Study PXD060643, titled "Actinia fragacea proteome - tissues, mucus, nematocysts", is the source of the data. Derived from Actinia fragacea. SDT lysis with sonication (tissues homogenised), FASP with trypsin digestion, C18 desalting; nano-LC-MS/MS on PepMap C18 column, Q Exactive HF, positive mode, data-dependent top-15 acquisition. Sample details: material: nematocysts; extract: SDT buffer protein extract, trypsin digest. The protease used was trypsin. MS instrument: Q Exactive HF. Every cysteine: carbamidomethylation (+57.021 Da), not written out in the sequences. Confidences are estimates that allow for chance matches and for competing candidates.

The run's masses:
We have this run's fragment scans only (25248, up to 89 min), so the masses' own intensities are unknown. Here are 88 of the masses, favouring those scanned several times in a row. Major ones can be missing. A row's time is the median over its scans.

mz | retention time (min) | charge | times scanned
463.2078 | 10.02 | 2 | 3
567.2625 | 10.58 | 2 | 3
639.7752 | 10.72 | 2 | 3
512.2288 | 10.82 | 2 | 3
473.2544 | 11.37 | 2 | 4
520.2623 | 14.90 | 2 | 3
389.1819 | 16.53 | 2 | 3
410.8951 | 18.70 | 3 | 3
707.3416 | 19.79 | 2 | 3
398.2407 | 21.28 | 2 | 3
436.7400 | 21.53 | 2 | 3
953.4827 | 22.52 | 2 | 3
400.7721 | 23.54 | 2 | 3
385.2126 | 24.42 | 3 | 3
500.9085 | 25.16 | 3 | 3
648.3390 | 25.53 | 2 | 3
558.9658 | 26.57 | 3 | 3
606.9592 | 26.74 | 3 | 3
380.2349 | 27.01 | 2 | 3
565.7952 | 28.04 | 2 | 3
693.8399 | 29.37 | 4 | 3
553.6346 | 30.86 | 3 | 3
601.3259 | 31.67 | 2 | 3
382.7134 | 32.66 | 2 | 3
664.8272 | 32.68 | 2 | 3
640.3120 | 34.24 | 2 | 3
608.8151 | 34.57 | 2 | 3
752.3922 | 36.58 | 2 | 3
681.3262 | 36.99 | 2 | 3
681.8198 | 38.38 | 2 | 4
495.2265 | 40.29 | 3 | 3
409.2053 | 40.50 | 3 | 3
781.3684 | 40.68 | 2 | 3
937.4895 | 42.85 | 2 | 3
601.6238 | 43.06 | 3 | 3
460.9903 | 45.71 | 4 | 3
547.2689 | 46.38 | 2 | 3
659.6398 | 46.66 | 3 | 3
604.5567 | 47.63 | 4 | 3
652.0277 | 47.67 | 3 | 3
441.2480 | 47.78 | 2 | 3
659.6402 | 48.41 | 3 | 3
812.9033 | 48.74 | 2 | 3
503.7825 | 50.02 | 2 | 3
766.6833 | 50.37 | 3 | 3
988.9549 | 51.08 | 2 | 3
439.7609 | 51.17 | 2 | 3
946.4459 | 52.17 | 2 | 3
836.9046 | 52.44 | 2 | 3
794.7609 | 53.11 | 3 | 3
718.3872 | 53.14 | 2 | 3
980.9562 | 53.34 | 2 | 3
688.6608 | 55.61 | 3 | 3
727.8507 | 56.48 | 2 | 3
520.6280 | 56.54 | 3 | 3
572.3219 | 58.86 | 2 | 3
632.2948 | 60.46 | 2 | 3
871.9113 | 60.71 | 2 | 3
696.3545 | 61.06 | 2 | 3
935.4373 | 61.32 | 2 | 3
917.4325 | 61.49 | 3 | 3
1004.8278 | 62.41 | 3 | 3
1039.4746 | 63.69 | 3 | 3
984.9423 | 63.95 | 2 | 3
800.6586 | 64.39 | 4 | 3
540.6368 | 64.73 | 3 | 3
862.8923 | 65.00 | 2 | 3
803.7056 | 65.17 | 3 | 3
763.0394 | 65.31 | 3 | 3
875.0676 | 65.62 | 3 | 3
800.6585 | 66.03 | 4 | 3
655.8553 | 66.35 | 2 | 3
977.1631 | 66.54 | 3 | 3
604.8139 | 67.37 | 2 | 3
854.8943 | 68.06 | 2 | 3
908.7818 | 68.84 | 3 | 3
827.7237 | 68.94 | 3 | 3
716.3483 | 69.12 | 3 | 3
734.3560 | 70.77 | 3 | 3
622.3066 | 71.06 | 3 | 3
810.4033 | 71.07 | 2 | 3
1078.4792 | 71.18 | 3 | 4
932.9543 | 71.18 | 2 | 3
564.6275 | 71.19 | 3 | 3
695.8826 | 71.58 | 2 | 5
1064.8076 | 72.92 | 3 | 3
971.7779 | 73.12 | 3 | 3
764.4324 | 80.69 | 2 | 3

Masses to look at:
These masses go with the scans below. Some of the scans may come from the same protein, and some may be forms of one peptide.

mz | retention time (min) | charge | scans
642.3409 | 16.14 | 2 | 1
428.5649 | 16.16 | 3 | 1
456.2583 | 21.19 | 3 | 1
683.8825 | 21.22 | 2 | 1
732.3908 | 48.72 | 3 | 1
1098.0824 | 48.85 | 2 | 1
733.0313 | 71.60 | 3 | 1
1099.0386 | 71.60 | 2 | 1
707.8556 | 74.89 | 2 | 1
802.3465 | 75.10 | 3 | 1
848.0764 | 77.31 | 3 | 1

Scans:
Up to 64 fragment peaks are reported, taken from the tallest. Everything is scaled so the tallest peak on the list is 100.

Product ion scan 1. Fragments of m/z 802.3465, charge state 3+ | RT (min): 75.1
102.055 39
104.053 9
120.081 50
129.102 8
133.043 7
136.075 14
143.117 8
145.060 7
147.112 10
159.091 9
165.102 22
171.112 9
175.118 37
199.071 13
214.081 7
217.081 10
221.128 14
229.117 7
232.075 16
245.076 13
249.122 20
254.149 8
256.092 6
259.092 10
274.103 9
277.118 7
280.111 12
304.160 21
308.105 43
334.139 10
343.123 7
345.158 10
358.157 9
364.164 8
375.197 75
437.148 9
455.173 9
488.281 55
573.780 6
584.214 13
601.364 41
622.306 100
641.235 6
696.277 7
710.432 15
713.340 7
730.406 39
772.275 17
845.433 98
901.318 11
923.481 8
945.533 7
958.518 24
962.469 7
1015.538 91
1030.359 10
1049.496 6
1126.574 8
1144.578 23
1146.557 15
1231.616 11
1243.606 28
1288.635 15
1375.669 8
Identified fragments: y(1) +R 175.118, y(2) +E 304.160, y(3) +A 375.197, y(4) +I 488.281, y(5) +L 601.364, y(6) +E 730.406, y(7) +D 845.433, y(8) +L 958.518, y(9) +G 1015.538, y(10) +E 1144.578, y(11) +S 1231.616, y(12) +G 1288.635, y(13) +S 1375.669, b(2) +FC 308.105, b(3) +F 455.173, b(4) +E 584.214, b(5) +G 641.235, b(6) +M 772.275, b(7) +E 901.318, b(8) +E 1030.359, y(10)-H2O 1126.574, a(2) 280.111, int. GL-CO 143.117, int. SG 145.060, int. GL 171.112, int. ES-H2O 199.071, int. ES 217.081, int. LD 229.117, int. DE 245.076, int. FE-CO 249.122, int. ESG-H2O 256.092, int. EE 259.092, int. ESG 274.103, int. FE 277.118, int. FEG 334.139, int. LDE 358.157, int. CFE 437.148, imm(E) 102.055, imm(M) 104.053, imm(F) 120.081, imm(C(cam)) 133.043
Ranking:
1. FCFEGMEESGSEGLDELIAER, very high
From: Cytosolic non-specific dipeptidase-like isoform X1 (LOC116307316, A0A6P8J1E9, Actinia tenebrosa)

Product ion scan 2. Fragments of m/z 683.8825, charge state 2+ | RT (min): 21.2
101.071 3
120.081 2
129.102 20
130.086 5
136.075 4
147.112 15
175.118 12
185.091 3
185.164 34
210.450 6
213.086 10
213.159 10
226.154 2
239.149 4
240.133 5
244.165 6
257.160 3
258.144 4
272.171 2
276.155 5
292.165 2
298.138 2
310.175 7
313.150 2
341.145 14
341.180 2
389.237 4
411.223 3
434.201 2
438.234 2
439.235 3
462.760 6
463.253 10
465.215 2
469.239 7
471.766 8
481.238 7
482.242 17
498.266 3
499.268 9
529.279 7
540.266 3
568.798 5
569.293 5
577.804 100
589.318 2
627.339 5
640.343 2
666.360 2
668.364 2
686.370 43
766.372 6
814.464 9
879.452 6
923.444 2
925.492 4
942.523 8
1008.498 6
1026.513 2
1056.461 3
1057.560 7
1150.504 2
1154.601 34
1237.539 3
Identified fragments: y(1) +K 147.112, y(2) +E 276.155, y(3) +I 389.237, y(5) +AE 589.318, y(6) +P 686.370, y(7) +K 814.464, y(8) +Q 942.523, y(8)++ 471.766, y(9)++ +D 529.279, y(10) +P 1154.601, y(10)++ 577.804, y(11)++ +V 627.339, b(2) +LV 213.159, y(1)-H2O 129.102, y(1)-NH3 130.086, y(2)-H2O 258.144, y(6)-H2O 668.364, y(8)-NH3 925.492, y(8)-H2O++ 462.760, y(8)-NH3++ 463.253, y(10)-H2O++ 568.798, y(10)-NH3++ 569.293, a(2) 185.164, int. PD-CO 185.091, int. PD 213.086, int. KP 226.154, int. QK 257.160, int. PAE 298.138, int. PDQ 341.145, int. PAEI 411.223, int. PDQK 469.239, int. PAEIE 540.266, imm(Q) 101.071
Ranking:
1. LVPDQKPAEIEK, very high
From: Cytosolic non-specific dipeptidase-like isoform X1 (LOC116307316, A0A6P8J1E9, Actinia tenebrosa)

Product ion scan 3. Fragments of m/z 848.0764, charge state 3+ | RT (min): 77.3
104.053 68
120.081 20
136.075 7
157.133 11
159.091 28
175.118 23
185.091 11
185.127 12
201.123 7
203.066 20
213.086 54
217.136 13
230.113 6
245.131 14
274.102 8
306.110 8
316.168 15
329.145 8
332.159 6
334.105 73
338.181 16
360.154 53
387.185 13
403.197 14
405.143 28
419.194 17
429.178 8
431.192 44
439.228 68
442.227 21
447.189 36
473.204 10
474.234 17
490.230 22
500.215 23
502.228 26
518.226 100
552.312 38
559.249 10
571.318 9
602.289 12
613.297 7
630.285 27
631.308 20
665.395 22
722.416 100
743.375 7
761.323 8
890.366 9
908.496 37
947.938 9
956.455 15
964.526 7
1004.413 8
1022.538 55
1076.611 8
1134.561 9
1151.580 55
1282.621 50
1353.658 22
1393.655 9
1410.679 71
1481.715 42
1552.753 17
Identified fragments: y(1) +R 175.118, y(2) +Y 338.181, y(3) +T 439.228, y(4) +I 552.312, y(5) +L 665.395, y(6) +G 722.416, y(7) +W 908.496, y(8) +N 1022.538, y(9) +E 1151.580, y(10) +M 1282.621, y(11) +A 1353.658, y(12) +G 1410.679, y(13) +A 1481.715, y(14) +A 1552.753, y(17)++ +PDF 956.455, b(2) +SD 203.066, b(3) +M 334.105, b(4) +I 447.189, b(5) +A 518.226, b(6) +I 631.308, y(9)-NH3 1134.561, y(12)-NH3 1393.655, y(17)-NH3++ 947.938, b(4)-H2O 429.178, b(5)-H2O 500.215, b(6)-H2O 613.297, a(3) 306.110, a(4) 419.194, a(5) 490.230, int. IA-CO 157.133, int. PD-CO 185.091, int. IA 185.127, int. PD 213.086, int. MI-CO 217.136, int. MI 245.131, int. MIA 316.168, int. PDF 360.154, int. DMIA 431.192, int. PDFAA 502.228, int. PDFAAG 559.249, imm(M) 104.053, imm(F) 120.081, imm(Y) 136.075, imm(W) 159.091
Ranking:
1. SDMIAIPDFAAGAMENWGLITYR, very high
From: Aminopeptidase (LOC116295370, A0A6P8I2F1, Actinia tenebrosa)

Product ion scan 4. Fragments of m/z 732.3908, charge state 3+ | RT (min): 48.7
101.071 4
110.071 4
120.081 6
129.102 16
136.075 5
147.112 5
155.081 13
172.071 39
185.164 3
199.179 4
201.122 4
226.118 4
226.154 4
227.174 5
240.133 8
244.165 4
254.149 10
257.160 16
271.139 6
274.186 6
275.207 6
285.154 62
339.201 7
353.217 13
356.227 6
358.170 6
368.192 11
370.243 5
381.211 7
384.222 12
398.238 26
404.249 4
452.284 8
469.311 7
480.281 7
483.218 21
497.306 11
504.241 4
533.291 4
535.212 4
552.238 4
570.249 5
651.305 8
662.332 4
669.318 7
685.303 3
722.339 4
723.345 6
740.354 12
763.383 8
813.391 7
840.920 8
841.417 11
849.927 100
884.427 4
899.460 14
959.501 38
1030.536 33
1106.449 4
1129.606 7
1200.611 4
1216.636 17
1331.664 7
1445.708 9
Identified fragments: y(1) +K 147.112, y(2) +K 275.207, y(3) +E 404.249, y(4) +E 533.291, y(5) +E 662.332, y(6) +T 763.383, y(8) +PV 959.501, y(9) +A 1030.536, y(10) +V 1129.606, y(11) +S 1216.636, y(12) +D 1331.664, y(13) +N 1445.708, y(16)++ +PGV 849.927, y(17)++ +V 899.460, b(2) +GN 172.071, b(3) +I 285.154, b(4) +L 398.238, b(5) +V 497.306, y(1)-H2O 129.102, y(16)-H2O++ 840.920, y(16)-NH3++ 841.417, b(4)-NH3 381.211, b(5)-NH3 480.281, a(3) 257.160, a(4) 370.243, a(5) 469.311, int. PG 155.081, int. IL-CO 199.179, int. VT 201.122, int. IL 227.174, int. VPG 254.149, int. GVN 271.139, int. VPGV 353.217, int. PGVN 368.192, int. PGVND 483.218, int. PGVNDS 570.249, int. PVTEEE 685.303
Ranking:
1. GNILVPGVNDSVAPVTEEEKK, very high
From: Cytosolic non-specific dipeptidase-like isoform X1 (LOC116307316, A0A6P8J1E9, Actinia tenebrosa)

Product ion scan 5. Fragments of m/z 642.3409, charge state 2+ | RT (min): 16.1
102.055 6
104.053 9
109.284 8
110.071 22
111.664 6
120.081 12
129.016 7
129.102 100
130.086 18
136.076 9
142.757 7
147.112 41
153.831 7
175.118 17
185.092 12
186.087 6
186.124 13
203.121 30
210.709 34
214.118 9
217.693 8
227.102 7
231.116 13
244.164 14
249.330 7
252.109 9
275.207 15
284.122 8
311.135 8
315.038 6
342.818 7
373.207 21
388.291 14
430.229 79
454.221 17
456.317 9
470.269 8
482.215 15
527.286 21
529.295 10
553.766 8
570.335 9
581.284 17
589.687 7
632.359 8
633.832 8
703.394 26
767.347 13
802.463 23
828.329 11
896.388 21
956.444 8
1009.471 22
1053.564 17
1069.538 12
Identified fragments: y(1) +K 147.112, y(2) +K 275.207, y(3) +L 388.291, y(5) +DE 632.359, y(6) +A 703.394, y(7) +V 802.463, y(8)++ +H 470.269, y(9) +N 1053.564, y(9)++ 527.286, b(2) +MV 231.116, b(4) +NH 482.215, b(5) +V 581.284, b(7) +AD 767.347, b(8) +E 896.388, b(9) +L 1009.471, y(1)-H2O 129.102, y(1)-NH3 130.086, a(2) 203.121, a(4) 454.221, precursor-NH3++ 633.832, int. VN-CO 186.124, int. VN 214.118, int. NH 252.109, imm(E) 102.055, imm(M) 104.053, imm(H) 110.071
Ranking:
1. MVNHVADELKK, very high
From: Cytosolic non-specific dipeptidase-like isoform X1 (LOC116307316, A0A6P8J1E9, Actinia tenebrosa)

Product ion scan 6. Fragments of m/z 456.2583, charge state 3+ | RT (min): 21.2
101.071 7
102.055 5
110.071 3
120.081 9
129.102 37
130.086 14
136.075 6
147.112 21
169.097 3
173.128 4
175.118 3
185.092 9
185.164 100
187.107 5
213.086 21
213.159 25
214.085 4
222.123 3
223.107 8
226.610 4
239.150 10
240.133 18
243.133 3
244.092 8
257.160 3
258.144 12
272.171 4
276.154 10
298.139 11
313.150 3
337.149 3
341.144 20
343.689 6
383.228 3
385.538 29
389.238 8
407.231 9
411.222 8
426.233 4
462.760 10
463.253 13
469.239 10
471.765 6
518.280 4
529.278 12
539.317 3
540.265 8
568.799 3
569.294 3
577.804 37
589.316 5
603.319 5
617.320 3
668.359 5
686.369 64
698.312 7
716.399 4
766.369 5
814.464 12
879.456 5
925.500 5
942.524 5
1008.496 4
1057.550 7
Same neutral mass as scan 2, in a different charge state and at about the same time. Recurring here: scan 2's y(3), y(5), y(6), y(7), y(8), y(8)++, y(9)++ and y(10)++.
Identified fragments: y(1) +K 147.112, y(2) +E 276.154, y(3) +I 389.238, y(4) +E 518.280, y(5) +A 589.316, y(6) +P 686.369, y(6)++ 343.689, y(7) +K 814.464, y(8) +Q 942.524, y(8)++ 471.765, y(9) +D 1057.550, y(9)++ 529.278, y(10)++ +P 577.804, y(10)+++ 385.538, b(2) +LV 213.159, y(1)-H2O 129.102, y(1)-NH3 130.086, y(2)-H2O 258.144, y(6)-H2O 668.359, y(8)-NH3 925.500, y(8)-H2O++ 462.760, y(8)-NH3++ 463.253, y(10)-H2O++ 568.799, y(10)-NH3++ 569.294, b(4)-H2O 407.231, a(2) 185.164, int. PA 169.097, int. PD-CO 185.092, int. PD 213.086, int. EI 243.133, int. DQ 244.092, int. QK 257.160, int. PAE 298.139, int. PDQ 341.144, int. PAEI 411.222, int. KPAE 426.233, int. PDQK 469.239, int. PAEIE 540.265, imm(Q) 101.071, imm(E) 102.055
Ranking:
1. LVPDQKPAEIEK, very high
From: Cytosolic non-specific dipeptidase-like isoform X1 (LOC116307316, A0A6P8J1E9, Actinia tenebrosa)

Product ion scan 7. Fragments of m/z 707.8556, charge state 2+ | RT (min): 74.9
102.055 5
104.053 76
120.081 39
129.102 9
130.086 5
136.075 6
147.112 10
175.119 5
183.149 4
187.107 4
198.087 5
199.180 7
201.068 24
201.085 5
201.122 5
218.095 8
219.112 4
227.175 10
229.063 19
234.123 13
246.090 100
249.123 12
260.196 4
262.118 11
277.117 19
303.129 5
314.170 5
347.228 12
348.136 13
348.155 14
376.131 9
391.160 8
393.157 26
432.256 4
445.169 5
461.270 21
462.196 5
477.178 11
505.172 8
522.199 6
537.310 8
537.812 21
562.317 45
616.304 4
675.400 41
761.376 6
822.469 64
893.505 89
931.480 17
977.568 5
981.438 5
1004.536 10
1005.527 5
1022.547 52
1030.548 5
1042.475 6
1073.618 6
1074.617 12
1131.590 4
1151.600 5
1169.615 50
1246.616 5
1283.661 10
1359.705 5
Identified fragments: y(1) +K 147.112, y(2) +L 260.196, y(3) +S 347.228, y(4) +N 461.270, y(5) +T 562.317, y(6) +L 675.400, y(7) +F 822.469, y(8) +A 893.505, y(9) +E 1022.547, y(10) +F 1169.615, y(11) +N 1283.661, b(2) +MN 246.090, b(3) +F 393.157, b(4) +E 522.199, y(1)-H2O 129.102, y(1)-NH3 130.086, y(9)-H2O 1004.536, y(9)-NH3 1005.527, y(10)-H2O 1151.600, b(2)-NH3 229.063, b(3)-NH3 376.131, b(4)-NH3 505.172, a(2) 218.095, int. EA 201.085, int. SL 201.122, int. AF 219.112, int. NF-CO 234.123, int. FE-CO 249.123, int. NF 262.118, int. FE 277.117, int. TNS 303.129, int. FEA 348.155, int. NFE 391.160, int. NFEA 462.196, imm(E) 102.055, imm(M) 104.053, imm(F) 120.081
Ranking:
1. MNFEAFLTNSLK, very high
From: Aminopeptidase (LOC116295370, A0A6P8I2F1, Actinia tenebrosa)

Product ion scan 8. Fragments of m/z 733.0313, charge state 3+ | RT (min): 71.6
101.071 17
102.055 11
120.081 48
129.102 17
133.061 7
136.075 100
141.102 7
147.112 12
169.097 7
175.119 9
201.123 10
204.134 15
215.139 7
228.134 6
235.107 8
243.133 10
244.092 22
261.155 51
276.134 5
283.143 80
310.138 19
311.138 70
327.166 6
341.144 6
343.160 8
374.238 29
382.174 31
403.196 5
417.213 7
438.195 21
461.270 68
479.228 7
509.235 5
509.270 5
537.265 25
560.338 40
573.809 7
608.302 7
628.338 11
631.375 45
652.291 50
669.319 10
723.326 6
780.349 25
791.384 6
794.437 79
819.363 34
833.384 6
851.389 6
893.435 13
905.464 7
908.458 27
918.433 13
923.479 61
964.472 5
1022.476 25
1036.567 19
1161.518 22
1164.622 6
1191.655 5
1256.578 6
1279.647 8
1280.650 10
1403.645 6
Identified fragments: y(1) +K 147.112, y(2) +G 204.134, y(3) +G 261.155, y(4) +I 374.238, y(5) +S 461.270, y(6) +V 560.338, y(7) +A 631.375, y(8) +Y 794.437, y(9) +E 923.479, y(10) +L 1036.567, y(11) +Q 1164.622, y(12) +D 1279.647, y(17)++ 908.458, b(2) +FY 311.138, b(3) +A 382.174, b(4) +P 479.228, b(7) +PDQ 819.363, b(8) +V 918.433, b(10) +DQ 1161.518, b(12) +LE 1403.645, y(1)-H2O 129.102, y(9)-H2O 905.464, y(11)-H2O++ 573.809, a(2) 283.143, int. AP-CO 141.102, int. AP 169.097, int. SI 201.123, int. LE-CO 215.139, int. QV 228.134, int. YA 235.107, int. LE 243.133, int. DQ 244.092, int. PPD 310.138, int. PDQ 341.144, int. DQV 343.160, int. PPDQ 438.195, int. PPDQV 537.265, int. PPDQVD 652.291, imm(Q) 101.071, imm(E) 102.055, imm(F) 120.081, imm(Y) 136.075, y(12) M+1 1280.650
Ranking:
1. FYAPPDQVDQLEYAVSIGGK, very high
From: Aminopeptidase (LOC116295370, A0A6P8I2F1, Actinia tenebrosa)

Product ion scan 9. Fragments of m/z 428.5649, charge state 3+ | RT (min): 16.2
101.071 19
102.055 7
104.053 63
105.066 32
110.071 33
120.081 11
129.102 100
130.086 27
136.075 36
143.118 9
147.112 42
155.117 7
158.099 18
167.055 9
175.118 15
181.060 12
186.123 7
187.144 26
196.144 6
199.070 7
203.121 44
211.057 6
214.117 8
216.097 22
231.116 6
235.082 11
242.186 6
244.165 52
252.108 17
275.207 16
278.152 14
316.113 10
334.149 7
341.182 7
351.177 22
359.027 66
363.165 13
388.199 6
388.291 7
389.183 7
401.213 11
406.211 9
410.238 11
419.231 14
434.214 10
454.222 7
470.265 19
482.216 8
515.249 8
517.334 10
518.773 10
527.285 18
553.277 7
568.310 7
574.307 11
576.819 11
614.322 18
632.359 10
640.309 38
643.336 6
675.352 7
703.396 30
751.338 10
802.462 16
The same neutral mass as scan 5, at another charge and at about the same time. Shared peaks include that scan's y(1), y(2), y(3), y(5), y(6), y(7), y(8)++ and y(9)++.
Identified fragments: y(1) +K 147.112, y(2) +K 275.207, y(3) +L 388.291, y(4) +E 517.334, y(5) +D 632.359, y(6) +A 703.396, y(7) +V 802.462, y(8)++ +H 470.265, y(9)++ +N 527.285, y(10)++ +V 576.819, b(2) +MV 231.116, b(4) +NH 482.216, y(1)-H2O 129.102, y(1)-NH3 130.086, y(9)-NH3++ 518.773, y(10)-NH3++ 568.310, a(2) 203.121, a(4) 454.222, int. ADE 316.113, int. VNH 351.177, imm(E) 102.055, imm(M) 104.053, imm(H) 110.071
Ranking:
1. MVNHVADELKK, very high
From: Cytosolic non-specific dipeptidase-like isoform X1 (LOC116307316, A0A6P8J1E9, Actinia tenebrosa)

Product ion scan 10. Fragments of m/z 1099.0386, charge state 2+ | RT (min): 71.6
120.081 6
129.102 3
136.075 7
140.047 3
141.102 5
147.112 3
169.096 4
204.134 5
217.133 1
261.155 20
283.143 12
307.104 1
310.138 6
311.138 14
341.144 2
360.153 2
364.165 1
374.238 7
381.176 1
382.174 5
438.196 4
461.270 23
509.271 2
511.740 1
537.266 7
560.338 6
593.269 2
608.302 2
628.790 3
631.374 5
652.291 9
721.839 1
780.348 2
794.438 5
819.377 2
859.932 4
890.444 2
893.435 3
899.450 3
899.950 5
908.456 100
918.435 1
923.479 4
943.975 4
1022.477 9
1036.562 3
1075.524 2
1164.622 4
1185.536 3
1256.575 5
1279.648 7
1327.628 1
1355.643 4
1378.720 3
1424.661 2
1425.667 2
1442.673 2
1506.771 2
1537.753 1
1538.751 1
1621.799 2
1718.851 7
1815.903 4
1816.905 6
The same neutral mass as scan 8, in a different charge state and at about the same time. The peaks in common include scan 8's y(6), y(7), y(8), y(9), y(10), y(11), y(12) and y(17)++.
Identified fragments: y(1) +K 147.112, y(2) +G 204.134, y(3) +G 261.155, y(4) +I 374.238, y(5) +S 461.270, y(6) +V 560.338, y(7) +A 631.374, y(8) +Y 794.438, y(9) +E 923.479, y(10) +L 1036.562, y(11) +Q 1164.622, y(12) +D 1279.648, y(13) +V 1378.720, y(14) +Q 1506.771, y(15) +D 1621.799, y(16) +P 1718.851, y(16)++ 859.932, y(17) +P 1815.903, y(17)++ 908.456, y(18)++ +A 943.975, b(2) +FY 311.138, b(3) +A 382.174, b(8) 918.435, y(1)-H2O 129.102, y(17)-H2O++ 899.450, y(17)-NH3++ 899.950, b(3)-H2O 364.165, a(2) 283.143, int. AP-CO 141.102, int. AP 169.096, int. PPD 310.138, int. PDQ 341.144, int. APPD 381.176, int. PPDQ 438.196, int. PPDQV 537.266, int. PPDQVD 652.291, imm(F) 120.081, imm(Y) 136.075, y(17) M+1 1816.905
Ranking:
1. FYAPPDQVDQLEYAVSIGGK, high
From: Aminopeptidase (LOC116295370, A0A6P8I2F1, Actinia tenebrosa)

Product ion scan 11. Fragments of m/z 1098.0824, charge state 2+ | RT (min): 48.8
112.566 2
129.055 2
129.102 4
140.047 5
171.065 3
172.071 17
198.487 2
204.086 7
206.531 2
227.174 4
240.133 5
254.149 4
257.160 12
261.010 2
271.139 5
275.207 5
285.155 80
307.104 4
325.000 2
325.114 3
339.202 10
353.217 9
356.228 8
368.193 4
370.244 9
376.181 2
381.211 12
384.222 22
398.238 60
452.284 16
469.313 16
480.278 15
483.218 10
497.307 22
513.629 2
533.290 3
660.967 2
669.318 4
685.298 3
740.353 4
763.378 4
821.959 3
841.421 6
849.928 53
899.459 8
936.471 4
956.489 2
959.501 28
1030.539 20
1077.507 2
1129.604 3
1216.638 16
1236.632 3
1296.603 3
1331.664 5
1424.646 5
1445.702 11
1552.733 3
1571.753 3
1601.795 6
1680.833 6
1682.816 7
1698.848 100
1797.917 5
The same neutral mass as scan 4, in a different charge state and at about the same time. Recurring here: that scan's y(8), y(9), y(10), y(11), y(12), y(13), y(16)++ and y(17)++.
Identified fragments: y(2) +KK 275.207, y(4) +EE 533.290, y(6) +TE 763.378, y(8) +PV 959.501, y(9) +A 1030.539, y(10) +V 1129.604, y(11) +S 1216.638, y(12) +D 1331.664, y(13) +N 1445.702, y(15) +GV 1601.795, y(16) +P 1698.848, y(16)++ 849.928, y(17) +V 1797.917, y(17)++ 899.459, b(2) +GN 172.071, b(3) +I 285.155, b(4) +L 398.238, b(5) +V 497.307, y(1)-H2O 129.102, y(16)-H2O 1680.833, y(16)-NH3++ 841.421, b(4)-NH3 381.211, b(5)-NH3 480.278, a(3) 257.160, a(4) 370.244, a(5) 469.313, int. IL 227.174, int. VPG 254.149, int. GVN 271.139, int. VPGV 353.217, int. PGVN 368.193, int. PGVND 483.218, int. PVTEEE 685.298
Ranking:
1. GNILVPGVNDSVAPVTEEEKK, very high
From: Cytosolic non-specific dipeptidase-like isoform X1 (LOC116307316, A0A6P8J1E9, Actinia tenebrosa)

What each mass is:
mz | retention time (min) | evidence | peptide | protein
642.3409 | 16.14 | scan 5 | MVNHVADELKK | Cytosolic non-specific dipeptidase-like isoform X1 (A0A6P8J1E9)
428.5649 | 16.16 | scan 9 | MVNHVADELKK | Cytosolic non-specific dipeptidase-like isoform X1 (A0A6P8J1E9)
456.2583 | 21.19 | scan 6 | LVPDQKPAEIEK | Cytosolic non-specific dipeptidase-like isoform X1 (A0A6P8J1E9)
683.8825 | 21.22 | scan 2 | LVPDQKPAEIEK | Cytosolic non-specific dipeptidase-like isoform X1 (A0A6P8J1E9)
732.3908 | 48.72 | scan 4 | GNILVPGVNDSVAPVTEEEKK | Cytosolic non-specific dipeptidase-like isoform X1 (A0A6P8J1E9)
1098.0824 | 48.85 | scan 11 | GNILVPGVNDSVAPVTEEEKK | Cytosolic non-specific dipeptidase-like isoform X1 (A0A6P8J1E9)
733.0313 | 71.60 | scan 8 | FYAPPDQVDQLEYAVSIGGK | Aminopeptidase (A0A6P8I2F1)
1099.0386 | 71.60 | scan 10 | FYAPPDQVDQLEYAVSIGGK | Aminopeptidase (A0A6P8I2F1)
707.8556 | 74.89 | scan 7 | MNFEAFLTNSLK | Aminopeptidase (A0A6P8I2F1)
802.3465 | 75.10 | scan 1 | FCFEGMEESGSEGLDELIAER | Cytosolic non-specific dipeptidase-like isoform X1 (A0A6P8J1E9)
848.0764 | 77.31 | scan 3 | SDMIAIPDFAAGAMENWGLITYR | Aminopeptidase (A0A6P8I2F1)

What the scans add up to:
- Scans 1, 2, 4, 5, 6, 9 and 11: 4 peptides of Cytosolic non-specific dipeptidase-like isoform X1 (LOC116307316, A0A6P8J1E9, Actinia tenebrosa). These scans cover residues 46-56, 162-182, 257-277 and 346-357 of its 475 residues.
- Scans 3, 7, 8 and 10: 3 peptides of Aminopeptidase (LOC116295370, A0A6P8I2F1, Actinia tenebrosa). These scans cover residues 196-207, 315-334 and 352-374 of its 912 residues.